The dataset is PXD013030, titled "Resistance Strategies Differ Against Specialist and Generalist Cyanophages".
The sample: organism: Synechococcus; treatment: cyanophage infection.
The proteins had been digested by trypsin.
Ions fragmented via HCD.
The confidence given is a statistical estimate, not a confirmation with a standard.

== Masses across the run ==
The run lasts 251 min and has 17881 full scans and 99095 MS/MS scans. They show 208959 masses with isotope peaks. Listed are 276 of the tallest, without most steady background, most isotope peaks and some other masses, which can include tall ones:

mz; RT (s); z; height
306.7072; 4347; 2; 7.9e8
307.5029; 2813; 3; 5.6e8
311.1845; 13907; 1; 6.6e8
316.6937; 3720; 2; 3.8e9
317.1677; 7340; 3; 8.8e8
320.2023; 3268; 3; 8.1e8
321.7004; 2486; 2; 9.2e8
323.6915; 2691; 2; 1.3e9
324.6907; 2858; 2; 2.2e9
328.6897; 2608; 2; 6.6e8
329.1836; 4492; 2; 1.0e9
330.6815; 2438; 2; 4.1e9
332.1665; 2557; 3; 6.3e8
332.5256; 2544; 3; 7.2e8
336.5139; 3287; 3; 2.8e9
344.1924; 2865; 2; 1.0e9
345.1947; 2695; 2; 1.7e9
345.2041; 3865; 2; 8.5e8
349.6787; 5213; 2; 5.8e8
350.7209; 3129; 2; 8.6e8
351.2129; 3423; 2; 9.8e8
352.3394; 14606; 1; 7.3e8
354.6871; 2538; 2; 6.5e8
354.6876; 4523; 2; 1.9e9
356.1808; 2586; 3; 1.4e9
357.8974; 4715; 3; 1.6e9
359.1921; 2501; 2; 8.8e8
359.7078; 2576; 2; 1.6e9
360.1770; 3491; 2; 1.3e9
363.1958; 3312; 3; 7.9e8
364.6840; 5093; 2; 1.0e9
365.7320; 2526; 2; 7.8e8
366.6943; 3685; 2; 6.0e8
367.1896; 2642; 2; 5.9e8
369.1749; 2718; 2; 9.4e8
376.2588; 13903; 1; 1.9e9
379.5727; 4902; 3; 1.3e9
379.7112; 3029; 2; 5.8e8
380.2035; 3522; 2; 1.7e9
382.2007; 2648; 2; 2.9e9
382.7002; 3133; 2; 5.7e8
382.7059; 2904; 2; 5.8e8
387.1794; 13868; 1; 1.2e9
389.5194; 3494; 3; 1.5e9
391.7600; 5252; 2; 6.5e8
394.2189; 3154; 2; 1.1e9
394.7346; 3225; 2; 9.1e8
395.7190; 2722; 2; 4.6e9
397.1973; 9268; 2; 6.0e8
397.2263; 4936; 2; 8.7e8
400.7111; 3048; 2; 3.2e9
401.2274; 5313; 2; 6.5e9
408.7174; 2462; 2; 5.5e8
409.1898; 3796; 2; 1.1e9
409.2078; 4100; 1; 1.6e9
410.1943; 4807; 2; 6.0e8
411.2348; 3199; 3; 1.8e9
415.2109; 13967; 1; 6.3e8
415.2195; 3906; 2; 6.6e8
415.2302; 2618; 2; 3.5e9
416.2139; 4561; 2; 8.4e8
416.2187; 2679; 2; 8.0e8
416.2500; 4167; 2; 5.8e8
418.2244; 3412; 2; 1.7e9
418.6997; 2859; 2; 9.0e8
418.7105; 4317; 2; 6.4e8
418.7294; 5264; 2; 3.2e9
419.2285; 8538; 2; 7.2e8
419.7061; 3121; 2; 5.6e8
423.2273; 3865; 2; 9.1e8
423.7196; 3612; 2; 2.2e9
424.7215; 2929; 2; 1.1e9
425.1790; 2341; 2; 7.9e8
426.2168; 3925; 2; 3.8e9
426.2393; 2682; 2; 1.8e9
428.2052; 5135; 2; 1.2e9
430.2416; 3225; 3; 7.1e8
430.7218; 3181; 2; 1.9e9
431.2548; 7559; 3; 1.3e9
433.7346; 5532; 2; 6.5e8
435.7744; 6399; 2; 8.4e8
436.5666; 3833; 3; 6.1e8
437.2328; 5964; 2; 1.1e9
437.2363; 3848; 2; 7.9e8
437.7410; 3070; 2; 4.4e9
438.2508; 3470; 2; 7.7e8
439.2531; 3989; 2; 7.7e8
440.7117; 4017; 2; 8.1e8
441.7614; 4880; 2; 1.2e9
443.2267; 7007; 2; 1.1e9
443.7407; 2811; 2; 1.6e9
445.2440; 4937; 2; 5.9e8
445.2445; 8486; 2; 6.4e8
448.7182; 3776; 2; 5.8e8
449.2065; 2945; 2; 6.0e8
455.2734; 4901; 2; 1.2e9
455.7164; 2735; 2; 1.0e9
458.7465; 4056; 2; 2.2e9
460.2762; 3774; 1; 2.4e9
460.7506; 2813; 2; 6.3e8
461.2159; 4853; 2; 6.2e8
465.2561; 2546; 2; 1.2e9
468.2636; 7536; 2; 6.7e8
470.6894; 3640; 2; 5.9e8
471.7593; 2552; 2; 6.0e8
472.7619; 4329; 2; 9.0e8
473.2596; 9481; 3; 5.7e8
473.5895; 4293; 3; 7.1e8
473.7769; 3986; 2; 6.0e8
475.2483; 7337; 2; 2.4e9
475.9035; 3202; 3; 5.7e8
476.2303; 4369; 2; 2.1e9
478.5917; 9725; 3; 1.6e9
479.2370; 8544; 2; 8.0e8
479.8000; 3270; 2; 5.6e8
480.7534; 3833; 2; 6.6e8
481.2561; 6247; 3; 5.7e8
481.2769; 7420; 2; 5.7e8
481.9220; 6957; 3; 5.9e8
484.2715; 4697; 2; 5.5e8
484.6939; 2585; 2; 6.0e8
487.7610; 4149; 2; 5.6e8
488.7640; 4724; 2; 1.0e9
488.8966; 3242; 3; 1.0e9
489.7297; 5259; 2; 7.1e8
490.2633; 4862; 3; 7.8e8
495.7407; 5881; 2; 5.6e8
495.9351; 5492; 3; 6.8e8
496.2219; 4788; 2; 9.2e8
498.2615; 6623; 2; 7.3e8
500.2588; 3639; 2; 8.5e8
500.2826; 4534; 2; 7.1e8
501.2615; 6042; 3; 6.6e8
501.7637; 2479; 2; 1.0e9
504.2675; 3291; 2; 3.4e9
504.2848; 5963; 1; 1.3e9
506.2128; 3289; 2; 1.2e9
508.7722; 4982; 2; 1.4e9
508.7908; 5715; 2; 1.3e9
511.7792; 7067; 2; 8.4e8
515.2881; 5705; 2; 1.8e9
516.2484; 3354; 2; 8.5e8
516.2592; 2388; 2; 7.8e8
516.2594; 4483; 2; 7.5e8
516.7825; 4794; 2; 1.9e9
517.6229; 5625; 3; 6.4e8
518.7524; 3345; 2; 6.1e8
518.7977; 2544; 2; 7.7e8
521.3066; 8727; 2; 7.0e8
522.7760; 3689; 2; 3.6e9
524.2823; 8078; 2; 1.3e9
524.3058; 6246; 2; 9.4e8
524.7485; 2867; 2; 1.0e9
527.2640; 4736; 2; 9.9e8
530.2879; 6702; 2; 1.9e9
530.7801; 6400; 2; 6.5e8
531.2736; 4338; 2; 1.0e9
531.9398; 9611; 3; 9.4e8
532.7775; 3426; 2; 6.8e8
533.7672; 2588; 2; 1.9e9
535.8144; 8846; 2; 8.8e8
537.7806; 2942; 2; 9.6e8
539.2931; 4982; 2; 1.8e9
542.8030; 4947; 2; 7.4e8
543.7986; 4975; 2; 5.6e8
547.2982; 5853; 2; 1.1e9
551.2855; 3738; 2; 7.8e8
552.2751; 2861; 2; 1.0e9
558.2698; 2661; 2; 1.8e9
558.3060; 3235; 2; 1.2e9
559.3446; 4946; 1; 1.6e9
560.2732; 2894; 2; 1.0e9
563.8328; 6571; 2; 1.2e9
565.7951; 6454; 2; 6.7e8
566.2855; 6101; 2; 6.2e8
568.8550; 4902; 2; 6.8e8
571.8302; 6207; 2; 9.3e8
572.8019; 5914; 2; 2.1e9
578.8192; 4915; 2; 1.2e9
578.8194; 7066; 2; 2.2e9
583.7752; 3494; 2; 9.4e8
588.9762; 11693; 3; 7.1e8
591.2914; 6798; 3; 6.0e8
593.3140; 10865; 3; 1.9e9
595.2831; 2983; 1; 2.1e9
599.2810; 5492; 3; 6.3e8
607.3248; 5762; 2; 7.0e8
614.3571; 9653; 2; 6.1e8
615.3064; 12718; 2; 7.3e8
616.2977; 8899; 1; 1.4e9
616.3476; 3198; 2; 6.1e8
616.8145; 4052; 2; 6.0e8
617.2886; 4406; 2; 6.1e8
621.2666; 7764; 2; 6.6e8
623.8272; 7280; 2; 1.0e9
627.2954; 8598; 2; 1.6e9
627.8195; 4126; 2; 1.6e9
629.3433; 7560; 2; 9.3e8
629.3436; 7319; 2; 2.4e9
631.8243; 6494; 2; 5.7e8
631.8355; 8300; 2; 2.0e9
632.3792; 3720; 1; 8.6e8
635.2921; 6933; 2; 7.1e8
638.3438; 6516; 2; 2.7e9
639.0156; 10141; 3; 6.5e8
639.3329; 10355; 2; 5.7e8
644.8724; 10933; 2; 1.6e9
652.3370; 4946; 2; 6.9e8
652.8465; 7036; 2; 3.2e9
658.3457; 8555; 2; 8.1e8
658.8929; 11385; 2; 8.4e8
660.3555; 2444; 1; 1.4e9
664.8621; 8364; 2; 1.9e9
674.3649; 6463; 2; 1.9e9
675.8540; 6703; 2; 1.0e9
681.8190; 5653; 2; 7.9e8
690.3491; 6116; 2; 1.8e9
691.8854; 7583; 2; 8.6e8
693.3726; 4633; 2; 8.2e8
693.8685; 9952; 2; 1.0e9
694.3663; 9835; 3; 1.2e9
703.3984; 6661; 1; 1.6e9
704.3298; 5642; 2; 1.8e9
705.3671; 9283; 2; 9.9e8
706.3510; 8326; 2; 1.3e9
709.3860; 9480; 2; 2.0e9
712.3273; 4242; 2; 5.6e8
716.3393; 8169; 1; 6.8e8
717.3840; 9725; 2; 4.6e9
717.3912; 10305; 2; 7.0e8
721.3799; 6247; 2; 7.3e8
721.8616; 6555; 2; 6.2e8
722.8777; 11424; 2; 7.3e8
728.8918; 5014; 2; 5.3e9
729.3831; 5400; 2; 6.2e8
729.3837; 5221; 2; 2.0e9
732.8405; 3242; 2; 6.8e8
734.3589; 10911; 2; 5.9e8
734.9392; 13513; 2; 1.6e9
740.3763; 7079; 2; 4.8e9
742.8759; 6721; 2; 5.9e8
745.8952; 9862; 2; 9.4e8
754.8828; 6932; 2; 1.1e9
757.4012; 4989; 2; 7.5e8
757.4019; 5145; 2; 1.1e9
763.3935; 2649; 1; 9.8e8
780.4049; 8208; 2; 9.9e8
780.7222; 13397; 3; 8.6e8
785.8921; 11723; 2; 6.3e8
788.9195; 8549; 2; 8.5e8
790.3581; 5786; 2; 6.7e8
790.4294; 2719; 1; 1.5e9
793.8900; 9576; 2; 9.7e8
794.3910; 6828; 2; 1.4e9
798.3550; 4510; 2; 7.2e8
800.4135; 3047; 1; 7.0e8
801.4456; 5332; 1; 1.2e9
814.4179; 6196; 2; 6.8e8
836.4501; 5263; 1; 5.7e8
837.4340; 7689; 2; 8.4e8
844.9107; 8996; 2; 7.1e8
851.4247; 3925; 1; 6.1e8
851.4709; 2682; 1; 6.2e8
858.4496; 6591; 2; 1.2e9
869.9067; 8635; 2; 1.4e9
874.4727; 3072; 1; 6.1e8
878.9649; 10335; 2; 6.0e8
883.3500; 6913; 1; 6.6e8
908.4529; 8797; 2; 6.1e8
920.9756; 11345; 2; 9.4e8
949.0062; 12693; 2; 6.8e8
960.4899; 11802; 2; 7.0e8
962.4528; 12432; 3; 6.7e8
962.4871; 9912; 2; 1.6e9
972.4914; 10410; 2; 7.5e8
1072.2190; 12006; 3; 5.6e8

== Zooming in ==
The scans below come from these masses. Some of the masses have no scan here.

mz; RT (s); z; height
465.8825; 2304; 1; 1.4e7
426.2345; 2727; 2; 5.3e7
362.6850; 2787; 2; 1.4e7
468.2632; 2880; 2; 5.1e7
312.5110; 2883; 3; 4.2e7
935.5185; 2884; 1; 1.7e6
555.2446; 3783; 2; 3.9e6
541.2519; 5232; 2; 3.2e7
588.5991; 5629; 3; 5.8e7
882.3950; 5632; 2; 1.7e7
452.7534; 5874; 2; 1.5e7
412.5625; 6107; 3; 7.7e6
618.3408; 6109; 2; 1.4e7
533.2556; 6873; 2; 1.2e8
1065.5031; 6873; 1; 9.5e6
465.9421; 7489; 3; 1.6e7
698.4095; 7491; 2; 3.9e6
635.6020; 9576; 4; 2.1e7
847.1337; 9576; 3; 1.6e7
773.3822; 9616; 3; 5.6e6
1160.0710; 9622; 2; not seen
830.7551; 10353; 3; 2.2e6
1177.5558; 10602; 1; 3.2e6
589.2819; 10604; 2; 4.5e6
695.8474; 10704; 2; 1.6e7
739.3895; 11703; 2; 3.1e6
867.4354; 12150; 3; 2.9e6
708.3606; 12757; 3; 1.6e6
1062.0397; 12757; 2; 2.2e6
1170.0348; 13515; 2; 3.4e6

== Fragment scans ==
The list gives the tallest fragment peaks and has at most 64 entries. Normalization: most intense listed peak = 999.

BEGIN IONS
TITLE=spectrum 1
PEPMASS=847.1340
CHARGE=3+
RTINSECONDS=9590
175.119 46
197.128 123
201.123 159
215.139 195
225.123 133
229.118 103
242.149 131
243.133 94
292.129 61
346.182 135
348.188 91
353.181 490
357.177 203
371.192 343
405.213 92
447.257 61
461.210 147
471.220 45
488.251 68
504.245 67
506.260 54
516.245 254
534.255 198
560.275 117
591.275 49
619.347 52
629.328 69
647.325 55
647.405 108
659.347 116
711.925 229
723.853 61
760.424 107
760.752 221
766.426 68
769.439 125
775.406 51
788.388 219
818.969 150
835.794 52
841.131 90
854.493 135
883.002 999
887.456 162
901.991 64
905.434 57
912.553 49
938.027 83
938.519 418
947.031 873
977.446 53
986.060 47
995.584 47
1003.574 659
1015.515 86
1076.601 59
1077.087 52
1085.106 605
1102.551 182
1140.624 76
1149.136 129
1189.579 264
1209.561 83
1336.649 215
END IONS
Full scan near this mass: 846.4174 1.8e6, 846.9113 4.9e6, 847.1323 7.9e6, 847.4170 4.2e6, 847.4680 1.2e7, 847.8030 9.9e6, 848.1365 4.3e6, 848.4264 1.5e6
Peptide call: ELQYLQGAVDEPKRPLAAIVGGSK 0.99
Fragment annotation: {"348.188": "y4", "447.257": "y5", "912.553": "y10", "647.405": "y13²⁺", "711.925": "y14²⁺", "769.439": "y15²⁺", "818.969": "y16²⁺", "854.493": "y17²⁺", "883.002": "y18²⁺", "947.031": "y19²⁺", "1003.574": "y20²⁺", "1085.106": "y21²⁺", "1149.136": "y22²⁺", "766.426": "y22³⁺", "243.133": "b2", "371.192": "b3", "534.255": "b4", "775.406": "b6", "938.027": "y19-H2O²⁺", "938.519": "y19-NH3²⁺", "1076.601": "y21-NH3²⁺", "1140.624": "y22-NH3²⁺", "225.123": "b2-H2O", "353.181": "b3-H2O", "516.245": "b4-H2O", "629.328": "b5-H2O", "215.139": "a2", "506.260": "a4", "841.131": "precursor-H2O³⁺", "242.149": "int(LQ)", "292.129": "int(QY)", "405.213": "int(LQY)"}

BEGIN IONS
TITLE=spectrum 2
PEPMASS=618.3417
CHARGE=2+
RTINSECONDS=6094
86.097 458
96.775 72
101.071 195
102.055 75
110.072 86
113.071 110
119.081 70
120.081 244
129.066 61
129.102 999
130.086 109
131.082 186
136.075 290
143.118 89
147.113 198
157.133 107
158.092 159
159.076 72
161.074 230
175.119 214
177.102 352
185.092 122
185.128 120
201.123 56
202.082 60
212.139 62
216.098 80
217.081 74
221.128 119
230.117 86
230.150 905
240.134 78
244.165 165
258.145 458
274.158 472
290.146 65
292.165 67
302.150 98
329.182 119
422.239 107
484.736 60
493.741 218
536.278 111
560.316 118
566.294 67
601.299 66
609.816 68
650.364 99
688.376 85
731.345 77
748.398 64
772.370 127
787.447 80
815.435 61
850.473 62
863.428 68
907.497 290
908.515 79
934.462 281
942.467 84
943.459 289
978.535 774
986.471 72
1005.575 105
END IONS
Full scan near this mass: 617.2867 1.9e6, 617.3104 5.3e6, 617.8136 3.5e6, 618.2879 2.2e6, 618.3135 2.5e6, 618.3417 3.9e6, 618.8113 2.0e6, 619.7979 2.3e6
Peptide call: [Carbamidomethyl]-TVAGSIAEFKR 0.70
Fragment annotation: {"175.119": "y1", "650.364": "y5", "850.473": "y7", "907.497": "y8", "978.535": "y9", "159.076": "b1", "258.145": "b2", "329.182": "b3", "158.092": "y1-NH3", "240.134": "b2-H2O", "131.082": "a1", "230.150": "a2", "216.098": "int(AGS)", "86.097": "Imm-L/I", "102.055": "Imm-E", "120.081": "Imm-F"}

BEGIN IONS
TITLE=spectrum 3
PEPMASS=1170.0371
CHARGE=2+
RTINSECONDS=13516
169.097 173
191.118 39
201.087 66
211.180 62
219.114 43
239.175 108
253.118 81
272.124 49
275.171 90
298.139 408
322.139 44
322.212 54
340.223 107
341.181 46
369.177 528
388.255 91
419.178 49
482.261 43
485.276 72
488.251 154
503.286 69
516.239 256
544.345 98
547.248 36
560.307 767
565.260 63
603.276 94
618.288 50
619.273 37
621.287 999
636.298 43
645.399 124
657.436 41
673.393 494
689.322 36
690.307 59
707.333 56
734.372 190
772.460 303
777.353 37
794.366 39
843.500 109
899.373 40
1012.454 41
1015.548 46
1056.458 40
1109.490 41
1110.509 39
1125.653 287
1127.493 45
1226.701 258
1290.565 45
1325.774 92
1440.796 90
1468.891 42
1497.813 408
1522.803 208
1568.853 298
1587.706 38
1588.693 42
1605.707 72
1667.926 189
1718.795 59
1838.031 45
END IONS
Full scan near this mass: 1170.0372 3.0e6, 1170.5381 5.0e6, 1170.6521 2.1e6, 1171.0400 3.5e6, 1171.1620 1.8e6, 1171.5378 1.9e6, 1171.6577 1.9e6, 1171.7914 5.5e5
Peptide call: SYSNLAASFDAYSEVIPAEAFS 0.90
Fragment annotation: {"253.118": "y2", "621.287": "y6", "734.372": "y7", "565.260": "b5", "636.298": "b6", "707.333": "b7", "794.366": "b8", "1056.458": "b10", "1127.493": "b11", "1290.565": "b12", "1605.707": "b15", "1718.795": "b16", "603.276": "y6-H2O", "547.248": "b5-H2O", "618.288": "b6-H2O", "619.273": "b6-NH3", "689.322": "b7-H2O", "690.307": "b7-NH3", "1109.490": "b11-H2O", "1587.706": "b15-H2O", "1588.693": "b15-NH3", "272.124": "int(AEA)", "298.139": "int(PAE)", "322.139": "int(AYS)", "369.177": "int(PAEA)"}

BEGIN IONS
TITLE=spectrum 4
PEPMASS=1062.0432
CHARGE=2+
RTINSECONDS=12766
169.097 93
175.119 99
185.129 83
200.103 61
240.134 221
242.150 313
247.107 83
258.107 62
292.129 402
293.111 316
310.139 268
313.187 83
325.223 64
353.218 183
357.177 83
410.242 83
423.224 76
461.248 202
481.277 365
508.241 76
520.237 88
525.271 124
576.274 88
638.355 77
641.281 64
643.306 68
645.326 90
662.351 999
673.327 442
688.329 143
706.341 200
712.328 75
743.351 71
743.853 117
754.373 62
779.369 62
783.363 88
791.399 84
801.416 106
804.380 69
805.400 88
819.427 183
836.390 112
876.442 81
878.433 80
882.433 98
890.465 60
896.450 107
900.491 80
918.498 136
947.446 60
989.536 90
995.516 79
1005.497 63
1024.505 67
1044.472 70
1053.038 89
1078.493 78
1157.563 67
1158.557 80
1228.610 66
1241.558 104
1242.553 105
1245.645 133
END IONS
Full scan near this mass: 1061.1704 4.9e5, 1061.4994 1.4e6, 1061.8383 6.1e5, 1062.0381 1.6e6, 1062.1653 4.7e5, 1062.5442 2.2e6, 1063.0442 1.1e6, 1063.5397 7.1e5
Peptide call: GALDYSVIVAANASEPAALQY 0.90
Fragment annotation: {"310.139": "y2", "423.224": "y3", "662.351": "y6", "791.399": "y7", "878.433": "y8", "242.150": "b3", "357.177": "b4", "520.237": "b5", "706.341": "b7", "819.427": "b8", "918.498": "b9", "989.536": "b10", "1245.645": "b13", "292.129": "y2-H2O", "293.111": "y2-NH3", "645.326": "y6-NH3", "688.329": "b7-H2O", "801.416": "b8-H2O", "900.491": "b9-H2O", "1228.610": "b13-NH3", "1053.038": "precursor-H2O²⁺", "169.097": "int(PA)", "185.129": "int(AL)", "240.134": "int(PAA)", "313.187": "int(ALQ)", "353.218": "int(PAAL)", "481.277": "int(PAALQ)"}

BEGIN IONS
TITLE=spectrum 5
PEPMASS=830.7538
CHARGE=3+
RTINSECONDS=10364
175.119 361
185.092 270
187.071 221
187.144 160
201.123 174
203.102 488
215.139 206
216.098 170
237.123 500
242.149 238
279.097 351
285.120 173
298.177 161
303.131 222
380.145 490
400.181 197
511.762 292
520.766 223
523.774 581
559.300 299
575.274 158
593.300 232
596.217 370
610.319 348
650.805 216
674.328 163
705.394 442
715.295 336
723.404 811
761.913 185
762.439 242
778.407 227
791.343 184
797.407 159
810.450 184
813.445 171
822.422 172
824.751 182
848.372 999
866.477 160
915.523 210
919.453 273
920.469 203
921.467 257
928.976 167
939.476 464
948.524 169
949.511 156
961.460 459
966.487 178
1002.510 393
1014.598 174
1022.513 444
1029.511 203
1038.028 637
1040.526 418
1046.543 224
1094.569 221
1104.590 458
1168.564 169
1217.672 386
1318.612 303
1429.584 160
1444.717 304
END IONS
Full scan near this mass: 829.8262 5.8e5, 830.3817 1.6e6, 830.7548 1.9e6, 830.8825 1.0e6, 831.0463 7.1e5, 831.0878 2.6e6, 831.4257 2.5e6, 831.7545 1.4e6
Peptide call: TGGSIAFTRPLNGGDPFKDTPWR 0.90
Fragment annotation: {"175.119": "y1", "559.300": "y4", "674.328": "y5", "1046.543": "y8", "523.774": "y8²⁺", "928.976": "y16²⁺", "1002.510": "y17²⁺", "1038.028": "y18²⁺", "1094.569": "y19²⁺", "216.098": "b3", "303.131": "b4", "1444.717": "b15", "966.487": "b19²⁺", "1029.511": "y8-NH3", "920.469": "y16-NH3²⁺", "285.120": "b4-H2O", "824.751": "precursor-H2O³⁺"}

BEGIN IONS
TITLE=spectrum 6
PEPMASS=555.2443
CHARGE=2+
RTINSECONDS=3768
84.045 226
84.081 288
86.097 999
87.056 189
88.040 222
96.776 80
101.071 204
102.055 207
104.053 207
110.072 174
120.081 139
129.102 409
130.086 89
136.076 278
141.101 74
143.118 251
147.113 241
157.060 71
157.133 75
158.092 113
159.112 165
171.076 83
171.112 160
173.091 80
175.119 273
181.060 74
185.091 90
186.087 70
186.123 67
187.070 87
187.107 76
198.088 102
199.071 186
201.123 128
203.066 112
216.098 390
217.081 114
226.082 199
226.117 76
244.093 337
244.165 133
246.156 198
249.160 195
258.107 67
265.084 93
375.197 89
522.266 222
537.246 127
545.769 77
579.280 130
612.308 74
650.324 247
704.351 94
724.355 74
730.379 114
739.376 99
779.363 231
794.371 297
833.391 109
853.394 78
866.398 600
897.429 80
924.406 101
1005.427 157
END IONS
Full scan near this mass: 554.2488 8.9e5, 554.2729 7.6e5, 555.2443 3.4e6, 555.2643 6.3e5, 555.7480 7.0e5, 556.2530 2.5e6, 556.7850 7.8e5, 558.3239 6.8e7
Peptide call: NESEQFEAR 0.99
Fragment annotation: {"175.119": "y1", "246.156": "y2", "375.197": "y3", "522.266": "y4", "650.324": "y5", "779.363": "y6", "866.398": "y7", "244.093": "b2", "158.092": "y1-NH3", "226.082": "b2-H2O", "87.056": "a1", "216.098": "a2", "84.045": "Imm-E-H2O", "101.071": "Imm-Q", "102.055": "Imm-E", "120.081": "Imm-F"}

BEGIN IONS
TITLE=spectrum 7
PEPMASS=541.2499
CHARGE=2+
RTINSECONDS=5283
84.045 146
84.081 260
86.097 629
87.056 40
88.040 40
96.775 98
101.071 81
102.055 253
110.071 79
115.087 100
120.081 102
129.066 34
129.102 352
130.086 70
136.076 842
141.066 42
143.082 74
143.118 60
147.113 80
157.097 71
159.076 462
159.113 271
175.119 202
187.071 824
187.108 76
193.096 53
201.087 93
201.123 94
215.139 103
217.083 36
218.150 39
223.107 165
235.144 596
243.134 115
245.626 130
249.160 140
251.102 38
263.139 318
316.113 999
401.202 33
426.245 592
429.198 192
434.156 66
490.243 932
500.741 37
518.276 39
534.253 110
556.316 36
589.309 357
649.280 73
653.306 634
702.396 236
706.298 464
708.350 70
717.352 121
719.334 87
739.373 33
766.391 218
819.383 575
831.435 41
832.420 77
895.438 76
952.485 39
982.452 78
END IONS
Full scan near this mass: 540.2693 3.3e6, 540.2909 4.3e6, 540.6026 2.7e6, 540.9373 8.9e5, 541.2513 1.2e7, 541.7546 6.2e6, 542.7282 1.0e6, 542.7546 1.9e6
Peptide call: DAELYPAM[Oxidation]R 0.50
Fragment annotation: {"175.119": "y1", "490.243": "y4", "245.626": "y4²⁺", "653.306": "y5", "766.391": "y6", "895.438": "y7", "187.071": "b2", "316.113": "b3", "429.198": "b4", "426.245": "y4-CH4SO", "589.309": "y5-CH4SO", "702.396": "y6-CH4SO", "831.435": "y7-CH4SO", "88.040": "a1", "159.076": "a2", "401.202": "a4", "201.087": "int(AE)", "215.139": "int(EL-CO)", "243.134": "int(EL)", "84.045": "Imm-E-H2O", "86.097": "Imm-L/I", "102.055": "Imm-E", "136.076": "Imm-Y"}

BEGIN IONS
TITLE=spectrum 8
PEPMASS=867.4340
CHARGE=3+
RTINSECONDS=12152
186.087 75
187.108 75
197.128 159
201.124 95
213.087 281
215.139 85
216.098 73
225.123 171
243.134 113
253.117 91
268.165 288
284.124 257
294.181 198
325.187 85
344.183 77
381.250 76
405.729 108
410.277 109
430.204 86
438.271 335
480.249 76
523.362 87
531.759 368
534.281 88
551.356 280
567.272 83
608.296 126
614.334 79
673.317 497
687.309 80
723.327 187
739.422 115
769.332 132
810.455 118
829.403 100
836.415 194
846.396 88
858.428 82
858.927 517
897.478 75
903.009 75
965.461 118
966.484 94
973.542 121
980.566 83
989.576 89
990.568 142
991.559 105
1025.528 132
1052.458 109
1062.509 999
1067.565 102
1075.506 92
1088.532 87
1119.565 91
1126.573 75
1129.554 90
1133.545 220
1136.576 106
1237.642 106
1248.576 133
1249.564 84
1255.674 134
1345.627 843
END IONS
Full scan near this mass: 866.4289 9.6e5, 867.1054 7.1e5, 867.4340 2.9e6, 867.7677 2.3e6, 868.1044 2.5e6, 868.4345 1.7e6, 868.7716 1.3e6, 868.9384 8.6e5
Peptide call: GLPVAIGGPFASSTPDAPELDQADFK 0.99
Fragment annotation: {"294.181": "y2", "480.249": "y4", "608.296": "y5", "723.327": "y6", "836.415": "y7", "965.461": "y8", "1062.509": "y9", "531.759": "y9²⁺", "1133.545": "y10", "567.272": "y10²⁺", "1248.576": "y11", "1345.627": "y12", "673.317": "y12²⁺", "846.396": "y16²⁺", "268.165": "b3", "438.271": "b5", "551.356": "b6", "980.566": "b11", "1255.674": "b14", "1237.642": "b14-H2O", "410.277": "a5", "523.362": "a6", "197.128": "int(PV)", "213.087": "int(PD)", "215.139": "int(EL-CO)", "225.123": "int(EL-H2O)", "243.134": "int(EL)", "284.124": "int(PDA)", "325.187": "int(IGGP)", "381.250": "int(LPVA)"}

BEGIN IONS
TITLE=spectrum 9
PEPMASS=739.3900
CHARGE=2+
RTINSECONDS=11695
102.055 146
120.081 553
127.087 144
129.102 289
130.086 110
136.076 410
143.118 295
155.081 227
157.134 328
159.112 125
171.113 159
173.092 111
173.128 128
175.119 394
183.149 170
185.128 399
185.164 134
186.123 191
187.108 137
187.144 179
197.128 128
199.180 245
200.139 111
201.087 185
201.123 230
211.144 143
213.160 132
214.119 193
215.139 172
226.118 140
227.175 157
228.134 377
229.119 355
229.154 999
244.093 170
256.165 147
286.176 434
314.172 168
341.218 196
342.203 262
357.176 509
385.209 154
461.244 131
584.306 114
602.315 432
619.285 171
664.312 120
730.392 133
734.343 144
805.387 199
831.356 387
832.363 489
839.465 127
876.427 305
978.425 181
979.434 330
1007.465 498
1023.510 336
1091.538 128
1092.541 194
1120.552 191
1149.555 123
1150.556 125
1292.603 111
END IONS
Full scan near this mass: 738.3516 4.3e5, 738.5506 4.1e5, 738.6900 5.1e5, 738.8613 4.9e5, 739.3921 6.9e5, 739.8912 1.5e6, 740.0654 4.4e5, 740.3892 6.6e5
Peptide call: LINYC[Carbamidomethyl]LVTGGTGPL 0.99
Fragment annotation: {"229.154": "y2", "286.176": "y3", "602.315": "y7", "227.175": "b2", "341.218": "b3", "664.312": "b5", "211.144": "y2-H2O", "584.306": "y7-H2O", "199.180": "a2", "136.076": "Imm-Y"}

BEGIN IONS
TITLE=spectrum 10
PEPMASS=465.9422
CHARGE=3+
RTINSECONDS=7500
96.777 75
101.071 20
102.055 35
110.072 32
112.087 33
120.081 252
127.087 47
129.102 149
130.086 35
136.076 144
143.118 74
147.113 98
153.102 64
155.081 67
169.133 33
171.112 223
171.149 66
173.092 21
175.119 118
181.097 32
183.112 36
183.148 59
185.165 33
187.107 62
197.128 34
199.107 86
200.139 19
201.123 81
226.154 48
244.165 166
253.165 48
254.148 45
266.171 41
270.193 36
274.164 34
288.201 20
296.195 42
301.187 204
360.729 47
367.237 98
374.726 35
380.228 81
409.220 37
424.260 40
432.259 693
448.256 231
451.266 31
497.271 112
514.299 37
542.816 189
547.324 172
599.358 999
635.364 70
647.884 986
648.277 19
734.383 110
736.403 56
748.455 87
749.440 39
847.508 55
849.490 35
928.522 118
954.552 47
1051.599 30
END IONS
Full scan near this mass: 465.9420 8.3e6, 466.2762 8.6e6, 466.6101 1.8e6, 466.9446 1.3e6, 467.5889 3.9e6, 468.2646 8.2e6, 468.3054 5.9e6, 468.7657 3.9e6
Peptide call: TPLRPGGGIVFGPK 0.99
Fragment annotation: {"147.113": "y1", "244.165": "y2", "301.187": "y3", "448.256": "y4", "547.324": "y5", "274.164": "y5²⁺", "928.522": "y10", "542.816": "y11²⁺", "599.358": "y12²⁺", "647.884": "y13²⁺", "432.259": "y13³⁺", "199.107": "b2", "736.403": "b8", "849.490": "b9", "129.102": "y1-H2O", "130.086": "y1-NH3", "226.154": "y2-H2O", "181.097": "b2-H2O", "451.266": "b4-NH3", "171.112": "a2", "127.087": "int(PG-CO)", "155.081": "int(PG)", "270.193": "int(LR)", "112.087": "Imm-R-NH3", "120.081": "Imm-F"}

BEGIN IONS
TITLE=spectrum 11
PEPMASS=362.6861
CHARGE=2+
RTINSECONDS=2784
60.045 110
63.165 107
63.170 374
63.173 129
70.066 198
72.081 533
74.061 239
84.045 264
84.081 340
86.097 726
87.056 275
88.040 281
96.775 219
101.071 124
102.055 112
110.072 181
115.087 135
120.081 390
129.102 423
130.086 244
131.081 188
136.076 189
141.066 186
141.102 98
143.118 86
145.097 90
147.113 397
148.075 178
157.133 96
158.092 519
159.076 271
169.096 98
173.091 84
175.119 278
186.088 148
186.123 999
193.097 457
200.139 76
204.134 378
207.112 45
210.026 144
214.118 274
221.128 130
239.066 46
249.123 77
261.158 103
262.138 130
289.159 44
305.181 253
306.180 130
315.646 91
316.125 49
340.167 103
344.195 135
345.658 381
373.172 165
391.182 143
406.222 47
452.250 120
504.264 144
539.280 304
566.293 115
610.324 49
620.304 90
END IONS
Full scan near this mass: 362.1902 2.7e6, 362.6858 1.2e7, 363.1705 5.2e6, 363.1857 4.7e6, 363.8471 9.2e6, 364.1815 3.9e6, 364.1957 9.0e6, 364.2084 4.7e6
Peptide call: NASFTGK 0.99
Fragment annotation: {"147.113": "y1", "204.134": "y2", "305.181": "y3", "452.250": "y4", "539.280": "y5", "610.324": "y6", "186.088": "b2", "129.102": "y1-H2O", "130.086": "y1-NH3", "186.123": "y2-H2O", "87.056": "a1", "158.092": "a2", "60.045": "Imm-S", "74.061": "Imm-T", "84.081": "Imm-K-NH3", "120.081": "Imm-F"}

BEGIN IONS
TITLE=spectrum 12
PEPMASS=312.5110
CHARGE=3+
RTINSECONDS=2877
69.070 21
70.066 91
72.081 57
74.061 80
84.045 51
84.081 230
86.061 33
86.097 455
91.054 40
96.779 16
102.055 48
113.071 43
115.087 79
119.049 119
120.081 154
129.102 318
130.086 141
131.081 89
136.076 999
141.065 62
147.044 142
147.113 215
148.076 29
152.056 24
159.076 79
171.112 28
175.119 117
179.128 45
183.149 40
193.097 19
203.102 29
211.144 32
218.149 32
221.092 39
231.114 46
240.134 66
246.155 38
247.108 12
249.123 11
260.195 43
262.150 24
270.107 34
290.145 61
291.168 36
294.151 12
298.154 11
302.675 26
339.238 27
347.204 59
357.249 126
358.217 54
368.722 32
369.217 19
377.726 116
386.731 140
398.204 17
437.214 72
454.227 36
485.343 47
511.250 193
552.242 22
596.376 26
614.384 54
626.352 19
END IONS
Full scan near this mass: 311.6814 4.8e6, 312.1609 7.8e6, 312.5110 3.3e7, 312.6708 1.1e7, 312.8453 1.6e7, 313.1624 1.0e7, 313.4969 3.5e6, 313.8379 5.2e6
Peptide call: YGTEKPLK 0.99
Fragment annotation: {"147.113": "y1", "74.061": "y1²⁺", "260.195": "y2", "357.249": "y3", "179.128": "y3²⁺", "485.343": "y4", "614.384": "y5", "358.217": "y6²⁺", "386.731": "y7²⁺", "221.092": "b2", "290.145": "b5²⁺", "129.102": "y1-H2O", "130.086": "y1-NH3", "339.238": "y3-H2O", "596.376": "y5-H2O", "377.726": "y7-H2O²⁺", "193.097": "a2", "131.081": "int(GT-CO)", "141.065": "int(GT-H2O)", "159.076": "int(GT)", "183.149": "int(PL-CO)", "211.144": "int(PL)", "70.066": "Imm-P", "84.045": "Imm-E-H2O", "84.081": "Imm-K-NH3", "86.097": "Imm-L/I", "102.055": "Imm-E", "136.076": "Imm-Y"}

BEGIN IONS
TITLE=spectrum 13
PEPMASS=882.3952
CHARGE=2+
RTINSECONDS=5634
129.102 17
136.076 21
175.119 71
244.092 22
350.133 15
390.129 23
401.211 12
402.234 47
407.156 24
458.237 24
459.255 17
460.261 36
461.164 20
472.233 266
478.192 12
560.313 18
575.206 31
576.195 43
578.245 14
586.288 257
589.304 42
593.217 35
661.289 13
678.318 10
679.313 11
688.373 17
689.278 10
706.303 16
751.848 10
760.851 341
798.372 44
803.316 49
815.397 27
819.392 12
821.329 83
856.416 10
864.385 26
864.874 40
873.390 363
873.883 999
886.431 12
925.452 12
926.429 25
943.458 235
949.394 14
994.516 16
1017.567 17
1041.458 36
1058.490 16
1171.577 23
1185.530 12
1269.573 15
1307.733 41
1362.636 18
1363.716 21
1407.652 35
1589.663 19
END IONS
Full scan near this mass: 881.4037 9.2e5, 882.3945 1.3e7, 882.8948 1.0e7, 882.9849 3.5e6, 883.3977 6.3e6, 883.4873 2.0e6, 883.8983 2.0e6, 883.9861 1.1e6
Peptide call: QDYADIDGAPEERER 0.99
Fragment annotation: {"175.119": "y1", "460.261": "y3", "589.304": "y4", "815.397": "y6", "886.431": "y7", "943.458": "y8", "472.233": "y8²⁺", "1058.490": "y9", "1171.577": "y10", "586.288": "y10²⁺", "679.313": "y12²⁺", "760.851": "y13²⁺", "244.092": "b2", "407.156": "b3", "478.192": "b4", "593.217": "b5", "706.303": "b6", "821.329": "b7", "949.394": "b9", "1589.663": "b14", "798.372": "y6-NH3", "925.452": "y8-H2O", "926.429": "y8-NH3", "1041.458": "y9-NH3", "1269.573": "y11-NH3", "751.848": "y13-H2O²⁺", "390.129": "b3-NH3", "461.164": "b4-NH3", "575.206": "b5-H2O", "576.195": "b5-NH3", "689.278": "b6-NH3", "803.316": "b7-H2O", "873.390": "precursor-H2O²⁺", "873.883": "precursor-NH3²⁺", "350.133": "int(DYA)", "136.076": "Imm-Y"}

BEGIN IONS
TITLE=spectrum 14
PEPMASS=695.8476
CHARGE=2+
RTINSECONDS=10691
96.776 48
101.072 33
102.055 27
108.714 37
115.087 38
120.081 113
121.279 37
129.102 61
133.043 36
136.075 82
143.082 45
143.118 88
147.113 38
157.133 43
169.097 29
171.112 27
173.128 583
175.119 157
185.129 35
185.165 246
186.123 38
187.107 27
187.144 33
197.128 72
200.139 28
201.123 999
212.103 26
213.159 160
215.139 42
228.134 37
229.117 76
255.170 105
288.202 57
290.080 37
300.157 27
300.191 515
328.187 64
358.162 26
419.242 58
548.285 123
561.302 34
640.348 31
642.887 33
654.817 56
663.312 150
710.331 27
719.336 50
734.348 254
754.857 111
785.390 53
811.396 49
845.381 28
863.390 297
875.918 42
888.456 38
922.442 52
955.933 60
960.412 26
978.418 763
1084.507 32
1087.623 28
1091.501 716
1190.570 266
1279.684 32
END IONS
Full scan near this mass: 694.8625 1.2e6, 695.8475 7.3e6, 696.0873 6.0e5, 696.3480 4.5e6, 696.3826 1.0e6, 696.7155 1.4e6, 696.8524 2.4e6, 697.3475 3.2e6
Peptide call: SLVLDEADEMLR 0.99
Fragment annotation: {"175.119": "y1", "288.202": "y2", "419.242": "y3", "548.285": "y4", "663.312": "y5", "734.348": "y6", "863.390": "y7", "978.418": "y8", "1091.501": "y9", "1190.570": "y10", "201.123": "b2", "300.191": "b3", "845.381": "y7-H2O", "960.412": "y8-H2O", "173.128": "a2", "185.165": "int(LV-CO)", "213.159": "int(LV)", "229.117": "int(LD)", "328.187": "int(VLD)", "358.162": "int(LDE)", "102.055": "Imm-E"}

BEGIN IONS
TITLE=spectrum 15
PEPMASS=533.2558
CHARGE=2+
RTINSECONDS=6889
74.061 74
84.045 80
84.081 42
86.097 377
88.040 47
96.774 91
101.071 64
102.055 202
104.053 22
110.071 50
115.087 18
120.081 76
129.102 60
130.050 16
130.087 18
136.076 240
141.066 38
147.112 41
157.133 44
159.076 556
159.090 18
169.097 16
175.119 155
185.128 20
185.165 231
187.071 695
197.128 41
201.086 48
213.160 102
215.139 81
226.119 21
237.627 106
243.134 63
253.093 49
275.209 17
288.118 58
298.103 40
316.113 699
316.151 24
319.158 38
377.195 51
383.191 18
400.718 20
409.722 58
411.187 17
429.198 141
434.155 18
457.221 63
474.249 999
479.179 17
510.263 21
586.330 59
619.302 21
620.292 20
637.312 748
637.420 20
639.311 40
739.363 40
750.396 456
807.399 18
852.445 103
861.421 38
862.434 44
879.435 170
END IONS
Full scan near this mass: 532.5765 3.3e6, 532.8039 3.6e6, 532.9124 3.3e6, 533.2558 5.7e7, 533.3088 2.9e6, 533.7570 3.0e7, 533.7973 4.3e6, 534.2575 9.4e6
Peptide call: DAELYPAMR 0.99
Fragment annotation: {"175.119": "y1", "377.195": "y3", "474.249": "y4", "237.627": "y4²⁺", "637.312": "y5", "319.158": "y5²⁺", "750.396": "y6", "879.435": "y7", "187.071": "b2", "316.113": "b3", "429.198": "b4", "457.221": "y4-NH3", "620.292": "y5-NH3", "861.421": "y7-H2O", "298.103": "b3-H2O", "411.187": "b4-H2O", "88.040": "a1", "159.076": "a2", "288.118": "a3", "169.097": "int(PA)", "201.086": "int(AE)", "215.139": "int(EL-CO)", "243.134": "int(EL)", "84.045": "Imm-E-H2O", "86.097": "Imm-L/I", "102.055": "Imm-E", "104.053": "Imm-M", "136.076": "Imm-Y"}

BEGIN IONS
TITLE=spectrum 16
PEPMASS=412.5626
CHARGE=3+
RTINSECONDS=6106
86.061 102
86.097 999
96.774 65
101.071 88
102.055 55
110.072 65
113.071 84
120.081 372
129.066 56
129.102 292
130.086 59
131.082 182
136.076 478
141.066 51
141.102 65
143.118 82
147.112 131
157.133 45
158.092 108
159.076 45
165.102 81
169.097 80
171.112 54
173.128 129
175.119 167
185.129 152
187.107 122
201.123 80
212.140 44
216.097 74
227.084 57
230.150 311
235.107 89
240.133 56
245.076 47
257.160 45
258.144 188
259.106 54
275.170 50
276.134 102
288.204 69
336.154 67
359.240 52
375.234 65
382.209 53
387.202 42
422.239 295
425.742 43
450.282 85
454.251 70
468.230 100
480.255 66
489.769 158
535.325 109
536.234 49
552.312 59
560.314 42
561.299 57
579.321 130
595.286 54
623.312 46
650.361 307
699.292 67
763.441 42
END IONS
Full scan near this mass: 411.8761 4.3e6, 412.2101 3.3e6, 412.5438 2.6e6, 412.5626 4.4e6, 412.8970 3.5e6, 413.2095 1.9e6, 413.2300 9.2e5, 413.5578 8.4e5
Peptide call: [Carbamidomethyl]-TVAGSIAEFKR 0.80
Fragment annotation: {"175.119": "y1", "450.282": "y3", "579.321": "y4", "650.361": "y5", "763.441": "y6", "425.742": "y7²⁺", "454.251": "y8²⁺", "489.769": "y9²⁺", "159.076": "b1", "258.144": "b2", "158.092": "y1-NH3", "240.133": "b2-H2O", "131.082": "a1", "230.150": "a2", "101.071": "int(AG-CO)", "129.066": "int(AG)", "143.118": "int(VA-CO)", "157.133": "int(IA-CO)", "171.112": "int(VA)", "173.128": "int(SI-CO)", "185.129": "int(IA)", "201.123": "int(SI)", "216.097": "int(AGS)", "86.097": "Imm-L/I", "102.055": "Imm-E", "120.081": "Imm-F"}

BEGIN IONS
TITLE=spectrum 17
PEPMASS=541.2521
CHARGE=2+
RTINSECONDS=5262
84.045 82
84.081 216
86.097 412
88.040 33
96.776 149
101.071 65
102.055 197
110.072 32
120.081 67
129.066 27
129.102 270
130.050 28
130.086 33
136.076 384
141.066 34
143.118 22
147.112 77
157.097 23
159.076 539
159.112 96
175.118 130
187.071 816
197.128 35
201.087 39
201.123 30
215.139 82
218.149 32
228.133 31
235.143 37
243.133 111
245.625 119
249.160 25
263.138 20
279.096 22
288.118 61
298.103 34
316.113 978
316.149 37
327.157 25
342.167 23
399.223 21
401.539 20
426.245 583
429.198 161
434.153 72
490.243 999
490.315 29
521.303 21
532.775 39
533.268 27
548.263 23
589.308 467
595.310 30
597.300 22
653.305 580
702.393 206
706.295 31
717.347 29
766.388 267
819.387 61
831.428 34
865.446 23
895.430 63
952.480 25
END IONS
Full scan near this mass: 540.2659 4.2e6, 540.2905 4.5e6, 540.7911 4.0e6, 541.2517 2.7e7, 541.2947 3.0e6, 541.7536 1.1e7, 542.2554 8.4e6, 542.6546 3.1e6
Against scan 15, the neutral mass is about 15.99 Da heavier. Shared peaks include that scan's b2, b3, b4 and y1. Moved by the same mass, divided by the ion's charge: that scan's y4 to 490.243, y4²⁺ to 245.625, y5 to 653.305, y5²⁺ to 327.157, y6 to 766.388.
Peptide call: DAELYPAM[Oxidation]R 0.70
Fragment annotation: {"175.118": "y1", "490.243": "y4", "245.625": "y4²⁺", "653.305": "y5", "327.157": "y5²⁺", "766.388": "y6", "895.430": "y7", "187.071": "b2", "316.113": "b3", "429.198": "b4", "426.245": "y4-CH4SO", "589.308": "y5-CH4SO", "702.393": "y6-CH4SO", "298.103": "b3-H2O", "88.040": "a1", "159.076": "a2", "288.118": "a3", "201.087": "int(AE)", "215.139": "int(EL-CO)", "243.133": "int(EL)", "84.045": "Imm-E-H2O", "86.097": "Imm-L/I", "102.055": "Imm-E", "136.076": "Imm-Y"}

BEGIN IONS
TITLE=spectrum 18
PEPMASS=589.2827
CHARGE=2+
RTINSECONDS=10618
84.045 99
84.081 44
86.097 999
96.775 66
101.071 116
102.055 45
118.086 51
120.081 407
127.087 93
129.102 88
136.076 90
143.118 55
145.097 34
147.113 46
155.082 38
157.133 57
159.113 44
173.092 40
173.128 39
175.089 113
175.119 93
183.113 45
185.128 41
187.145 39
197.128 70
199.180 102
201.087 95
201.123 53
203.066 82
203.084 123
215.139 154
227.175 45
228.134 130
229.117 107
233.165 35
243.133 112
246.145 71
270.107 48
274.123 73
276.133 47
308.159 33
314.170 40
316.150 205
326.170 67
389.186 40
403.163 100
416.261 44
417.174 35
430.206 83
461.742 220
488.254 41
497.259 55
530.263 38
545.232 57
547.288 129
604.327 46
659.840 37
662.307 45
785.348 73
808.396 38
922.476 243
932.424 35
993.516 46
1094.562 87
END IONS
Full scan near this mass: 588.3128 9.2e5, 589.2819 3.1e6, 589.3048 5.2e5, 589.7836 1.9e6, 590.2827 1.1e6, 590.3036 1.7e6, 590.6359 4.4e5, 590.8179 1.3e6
Peptide call: AMAEIDPGFQV 0.99
Fragment annotation: {"118.086": "y1", "246.145": "y2", "547.288": "y5", "662.307": "y6", "203.084": "b2", "274.123": "b3", "403.163": "b4", "785.348": "b8", "932.424": "b9", "228.134": "y2-H2O", "229.117": "y2-NH3", "530.263": "y5-NH3", "175.089": "a2", "270.107": "int(DPG)", "314.170": "int(AEI)", "326.170": "int(IDP)", "417.174": "int(DPGF)", "430.206": "int(PGFQ)", "84.045": "Imm-E-H2O", "86.097": "Imm-L/I", "101.071": "Imm-Q", "102.055": "Imm-E", "120.081": "Imm-F"}

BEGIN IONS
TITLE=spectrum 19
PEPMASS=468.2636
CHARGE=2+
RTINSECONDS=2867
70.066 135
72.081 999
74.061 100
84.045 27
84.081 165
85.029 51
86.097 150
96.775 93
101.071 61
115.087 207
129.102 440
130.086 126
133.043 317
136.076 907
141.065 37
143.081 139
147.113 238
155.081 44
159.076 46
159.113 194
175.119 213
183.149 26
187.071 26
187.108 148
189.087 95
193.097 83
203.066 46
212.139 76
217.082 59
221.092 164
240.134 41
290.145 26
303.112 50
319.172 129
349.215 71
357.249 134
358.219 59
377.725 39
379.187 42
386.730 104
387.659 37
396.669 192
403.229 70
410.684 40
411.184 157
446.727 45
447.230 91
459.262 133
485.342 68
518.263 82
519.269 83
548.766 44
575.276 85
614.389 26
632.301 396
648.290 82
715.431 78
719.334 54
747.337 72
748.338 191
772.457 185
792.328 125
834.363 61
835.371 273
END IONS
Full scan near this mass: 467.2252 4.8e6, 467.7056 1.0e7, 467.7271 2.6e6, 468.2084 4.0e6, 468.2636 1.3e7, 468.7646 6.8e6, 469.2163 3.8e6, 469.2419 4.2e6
The same neutral mass as scan 12, in a different charge state and at about the same time. The peaks in common include scan 12's b2, b5²⁺, y1, y3, y4, y5, y6²⁺ and y7²⁺.
Peptide call: YGTEKPLK 0.99
Fragment annotation: {"147.113": "y1", "357.249": "y3", "485.342": "y4", "614.389": "y5", "715.431": "y6", "358.219": "y6²⁺", "772.457": "y7", "386.730": "y7²⁺", "221.092": "b2", "290.145": "b5²⁺", "129.102": "y1-H2O", "130.086": "y1-NH3", "349.215": "y6-H2O²⁺", "377.725": "y7-H2O²⁺", "193.097": "a2", "459.262": "precursor-H2O²⁺", "70.066": "Imm-P", "74.061": "Imm-T", "84.045": "Imm-E-H2O", "84.081": "Imm-K-NH3", "86.097": "Imm-L/I", "136.076": "Imm-Y"}

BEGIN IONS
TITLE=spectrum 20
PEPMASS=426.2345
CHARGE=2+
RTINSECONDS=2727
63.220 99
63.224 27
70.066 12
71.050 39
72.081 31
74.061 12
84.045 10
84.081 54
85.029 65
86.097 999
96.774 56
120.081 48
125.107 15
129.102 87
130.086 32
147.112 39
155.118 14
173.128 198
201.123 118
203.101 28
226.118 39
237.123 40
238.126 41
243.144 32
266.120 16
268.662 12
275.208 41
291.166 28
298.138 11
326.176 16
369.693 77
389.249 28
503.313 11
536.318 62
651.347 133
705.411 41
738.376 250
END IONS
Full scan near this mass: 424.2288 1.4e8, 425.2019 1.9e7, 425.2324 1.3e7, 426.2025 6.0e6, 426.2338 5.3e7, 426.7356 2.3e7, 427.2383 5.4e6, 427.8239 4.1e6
Peptide call: LSDFNKK 0.99
Fragment annotation: {"147.112": "y1", "275.208": "y2", "389.249": "y3", "536.318": "y4", "268.662": "y4²⁺", "651.347": "y5", "326.176": "y5²⁺", "738.376": "y6", "369.693": "y6²⁺", "201.123": "b2", "129.102": "y1-H2O", "130.086": "y1-NH3", "298.138": "b3-H2O", "173.128": "a2", "243.144": "int(NK)", "84.081": "Imm-K-NH3", "86.097": "Imm-L/I", "120.081": "Imm-F"}

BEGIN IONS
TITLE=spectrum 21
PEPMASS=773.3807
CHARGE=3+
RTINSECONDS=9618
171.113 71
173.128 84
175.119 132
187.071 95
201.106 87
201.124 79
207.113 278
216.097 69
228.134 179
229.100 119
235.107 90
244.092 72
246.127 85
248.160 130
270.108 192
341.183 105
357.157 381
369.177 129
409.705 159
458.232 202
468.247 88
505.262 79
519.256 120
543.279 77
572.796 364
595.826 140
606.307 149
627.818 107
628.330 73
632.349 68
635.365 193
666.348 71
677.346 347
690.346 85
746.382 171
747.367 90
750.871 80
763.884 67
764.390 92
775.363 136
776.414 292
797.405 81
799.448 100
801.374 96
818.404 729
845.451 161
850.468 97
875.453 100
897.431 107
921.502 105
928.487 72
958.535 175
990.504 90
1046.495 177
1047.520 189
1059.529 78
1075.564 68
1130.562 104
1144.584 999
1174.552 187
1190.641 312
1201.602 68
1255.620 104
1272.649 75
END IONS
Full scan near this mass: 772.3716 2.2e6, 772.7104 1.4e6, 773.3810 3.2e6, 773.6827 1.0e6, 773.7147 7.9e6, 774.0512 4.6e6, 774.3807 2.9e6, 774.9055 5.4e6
Peptide call: DAIKDFQPMQPGDVVATAADTK 0.99
Fragment annotation: {"248.160": "y2", "505.262": "y5", "606.307": "y6", "677.346": "y7", "776.414": "y8", "990.504": "y10", "1144.584": "y12", "572.796": "y12²⁺", "1272.649": "y13", "750.871": "y15²⁺", "187.071": "b2", "543.279": "b5", "690.346": "b6", "818.404": "b7", "409.705": "b7²⁺", "458.232": "b8²⁺", "1046.495": "b9", "1174.552": "b10", "1255.620": "y13-NH3", "627.818": "y13-H2O²⁺", "801.374": "b7-NH3", "171.113": "int(VA)", "201.106": "int(PM-CO)", "229.100": "int(PM)", "270.108": "int(PGD)", "357.157": "int(QPM)", "369.177": "int(PGDV)", "468.247": "int(PGDVV)", "519.256": "int(KDFQ)"}

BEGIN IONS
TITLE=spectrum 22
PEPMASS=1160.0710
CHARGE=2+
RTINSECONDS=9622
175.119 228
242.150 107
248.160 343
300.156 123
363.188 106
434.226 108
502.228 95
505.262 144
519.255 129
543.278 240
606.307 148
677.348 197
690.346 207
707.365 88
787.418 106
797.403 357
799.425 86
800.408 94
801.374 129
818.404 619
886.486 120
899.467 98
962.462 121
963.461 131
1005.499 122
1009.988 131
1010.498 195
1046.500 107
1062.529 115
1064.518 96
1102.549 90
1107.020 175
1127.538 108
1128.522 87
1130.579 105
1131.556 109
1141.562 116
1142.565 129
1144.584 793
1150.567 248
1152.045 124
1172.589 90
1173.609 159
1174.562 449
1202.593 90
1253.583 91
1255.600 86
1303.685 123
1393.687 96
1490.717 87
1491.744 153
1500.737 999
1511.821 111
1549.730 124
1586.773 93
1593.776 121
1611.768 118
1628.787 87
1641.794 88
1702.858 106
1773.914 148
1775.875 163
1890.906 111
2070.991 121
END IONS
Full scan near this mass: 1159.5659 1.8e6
Peptide call: DAIKDFQPMQPGDVVATAADTK picked at isotope +1 0.99
Fragment annotation: {"248.160": "y2", "363.188": "y3", "434.226": "y4", "505.262": "y5", "606.307": "y6", "677.348": "y7", "1144.584": "y12", "1500.737": "y15", "1628.787": "y16", "1775.875": "y17", "1890.906": "y18", "1009.988": "y19²⁺", "300.156": "b3", "543.278": "b5", "690.346": "b6", "818.404": "b7", "1046.500": "b9", "1174.562": "b10", "1641.794": "b15", "2070.991": "b20", "1611.768": "y16-NH3", "801.374": "b7-NH3", "1150.567": "precursor-H2O²⁺", "519.255": "int(KDFQ)", "1010.498": "y19²⁺ isotope"}

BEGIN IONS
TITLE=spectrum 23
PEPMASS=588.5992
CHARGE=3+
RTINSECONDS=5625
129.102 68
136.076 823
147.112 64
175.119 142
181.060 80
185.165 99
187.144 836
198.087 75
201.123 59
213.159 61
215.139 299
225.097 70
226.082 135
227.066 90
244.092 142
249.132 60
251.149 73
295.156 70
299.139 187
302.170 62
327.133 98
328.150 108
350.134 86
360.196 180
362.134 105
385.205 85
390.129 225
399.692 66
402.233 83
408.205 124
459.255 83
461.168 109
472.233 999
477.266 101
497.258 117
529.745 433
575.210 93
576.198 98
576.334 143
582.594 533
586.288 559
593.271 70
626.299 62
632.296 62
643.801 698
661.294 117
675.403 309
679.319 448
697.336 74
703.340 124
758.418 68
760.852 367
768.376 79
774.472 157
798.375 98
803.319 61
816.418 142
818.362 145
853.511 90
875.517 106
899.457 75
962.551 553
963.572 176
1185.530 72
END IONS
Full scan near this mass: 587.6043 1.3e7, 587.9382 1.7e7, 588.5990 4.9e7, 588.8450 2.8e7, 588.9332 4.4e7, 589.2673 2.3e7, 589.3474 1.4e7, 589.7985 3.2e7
The same neutral mass as scan 13, in a different charge state and at about the same time. Recurring here: scan 13's b2, y1, y8²⁺, y10²⁺, y12²⁺ and y13²⁺.
Peptide call: QDYADIDGAPEERER 0.99
Fragment annotation: {"175.119": "y1", "295.156": "y4²⁺", "408.205": "y6²⁺", "472.233": "y8²⁺", "529.745": "y9²⁺", "586.288": "y10²⁺", "643.801": "y11²⁺", "679.319": "y12²⁺", "760.852": "y13²⁺", "818.362": "y14²⁺", "244.092": "b2", "798.375": "y6-NH3", "399.692": "y6-NH3²⁺", "226.082": "b2-H2O", "227.066": "b2-NH3", "390.129": "b3-NH3", "461.168": "b4-NH3", "575.210": "b5-H2O", "576.198": "b5-NH3", "803.319": "b7-H2O", "582.594": "precursor-H2O³⁺", "350.134": "int(DYA)", "136.076": "Imm-Y"}
Probably mixed in: YYLHSAEEAAEHNAR (3+), giving b2 327.133, y3 360.196, y4 497.258, y5 626.299, y6 697.336, y7 768.376

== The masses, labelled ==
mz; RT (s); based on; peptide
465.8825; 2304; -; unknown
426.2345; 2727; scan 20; LSDFNKK
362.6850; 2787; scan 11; NASFTGK
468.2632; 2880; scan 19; YGTEKPLK
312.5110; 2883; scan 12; YGTEKPLK
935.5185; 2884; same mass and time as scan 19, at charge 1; YGTEKPLK
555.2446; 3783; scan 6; NESEQFEAR
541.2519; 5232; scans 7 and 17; DAELYPAM[Oxidation]R (uncertain)
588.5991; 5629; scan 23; QDYADIDGAPEERER
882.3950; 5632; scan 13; QDYADIDGAPEERER
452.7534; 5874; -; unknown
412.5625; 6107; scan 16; [Carbamidomethyl]-TVAGSIAEFKR (uncertain)
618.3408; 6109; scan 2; [Carbamidomethyl]-TVAGSIAEFKR (uncertain)
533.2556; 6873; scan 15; DAELYPAMR
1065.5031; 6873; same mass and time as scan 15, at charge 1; DAELYPAMR
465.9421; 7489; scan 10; TPLRPGGGIVFGPK
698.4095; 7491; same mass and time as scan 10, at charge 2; TPLRPGGGIVFGPK
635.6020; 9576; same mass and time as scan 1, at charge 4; ELQYLQGAVDEPKRPLAAIVGGSK
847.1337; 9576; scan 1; ELQYLQGAVDEPKRPLAAIVGGSK
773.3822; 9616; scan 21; DAIKDFQPMQPGDVVATAADTK
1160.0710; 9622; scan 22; DAIKDFQPMQPGDVVATAADTK picked at isotope +1
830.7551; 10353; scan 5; TGGSIAFTRPLNGGDPFKDTPWR
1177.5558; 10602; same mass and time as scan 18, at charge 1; AMAEIDPGFQV
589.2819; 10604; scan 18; AMAEIDPGFQV
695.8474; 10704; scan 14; SLVLDEADEMLR
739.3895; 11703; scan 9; LINYC[Carbamidomethyl]LVTGGTGPL
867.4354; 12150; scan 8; GLPVAIGGPFASSTPDAPELDQADFK
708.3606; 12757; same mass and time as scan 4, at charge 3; GALDYSVIVAANASEPAALQY
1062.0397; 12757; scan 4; GALDYSVIVAANASEPAALQY
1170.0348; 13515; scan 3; SYSNLAASFDAYSEVIPAEAFS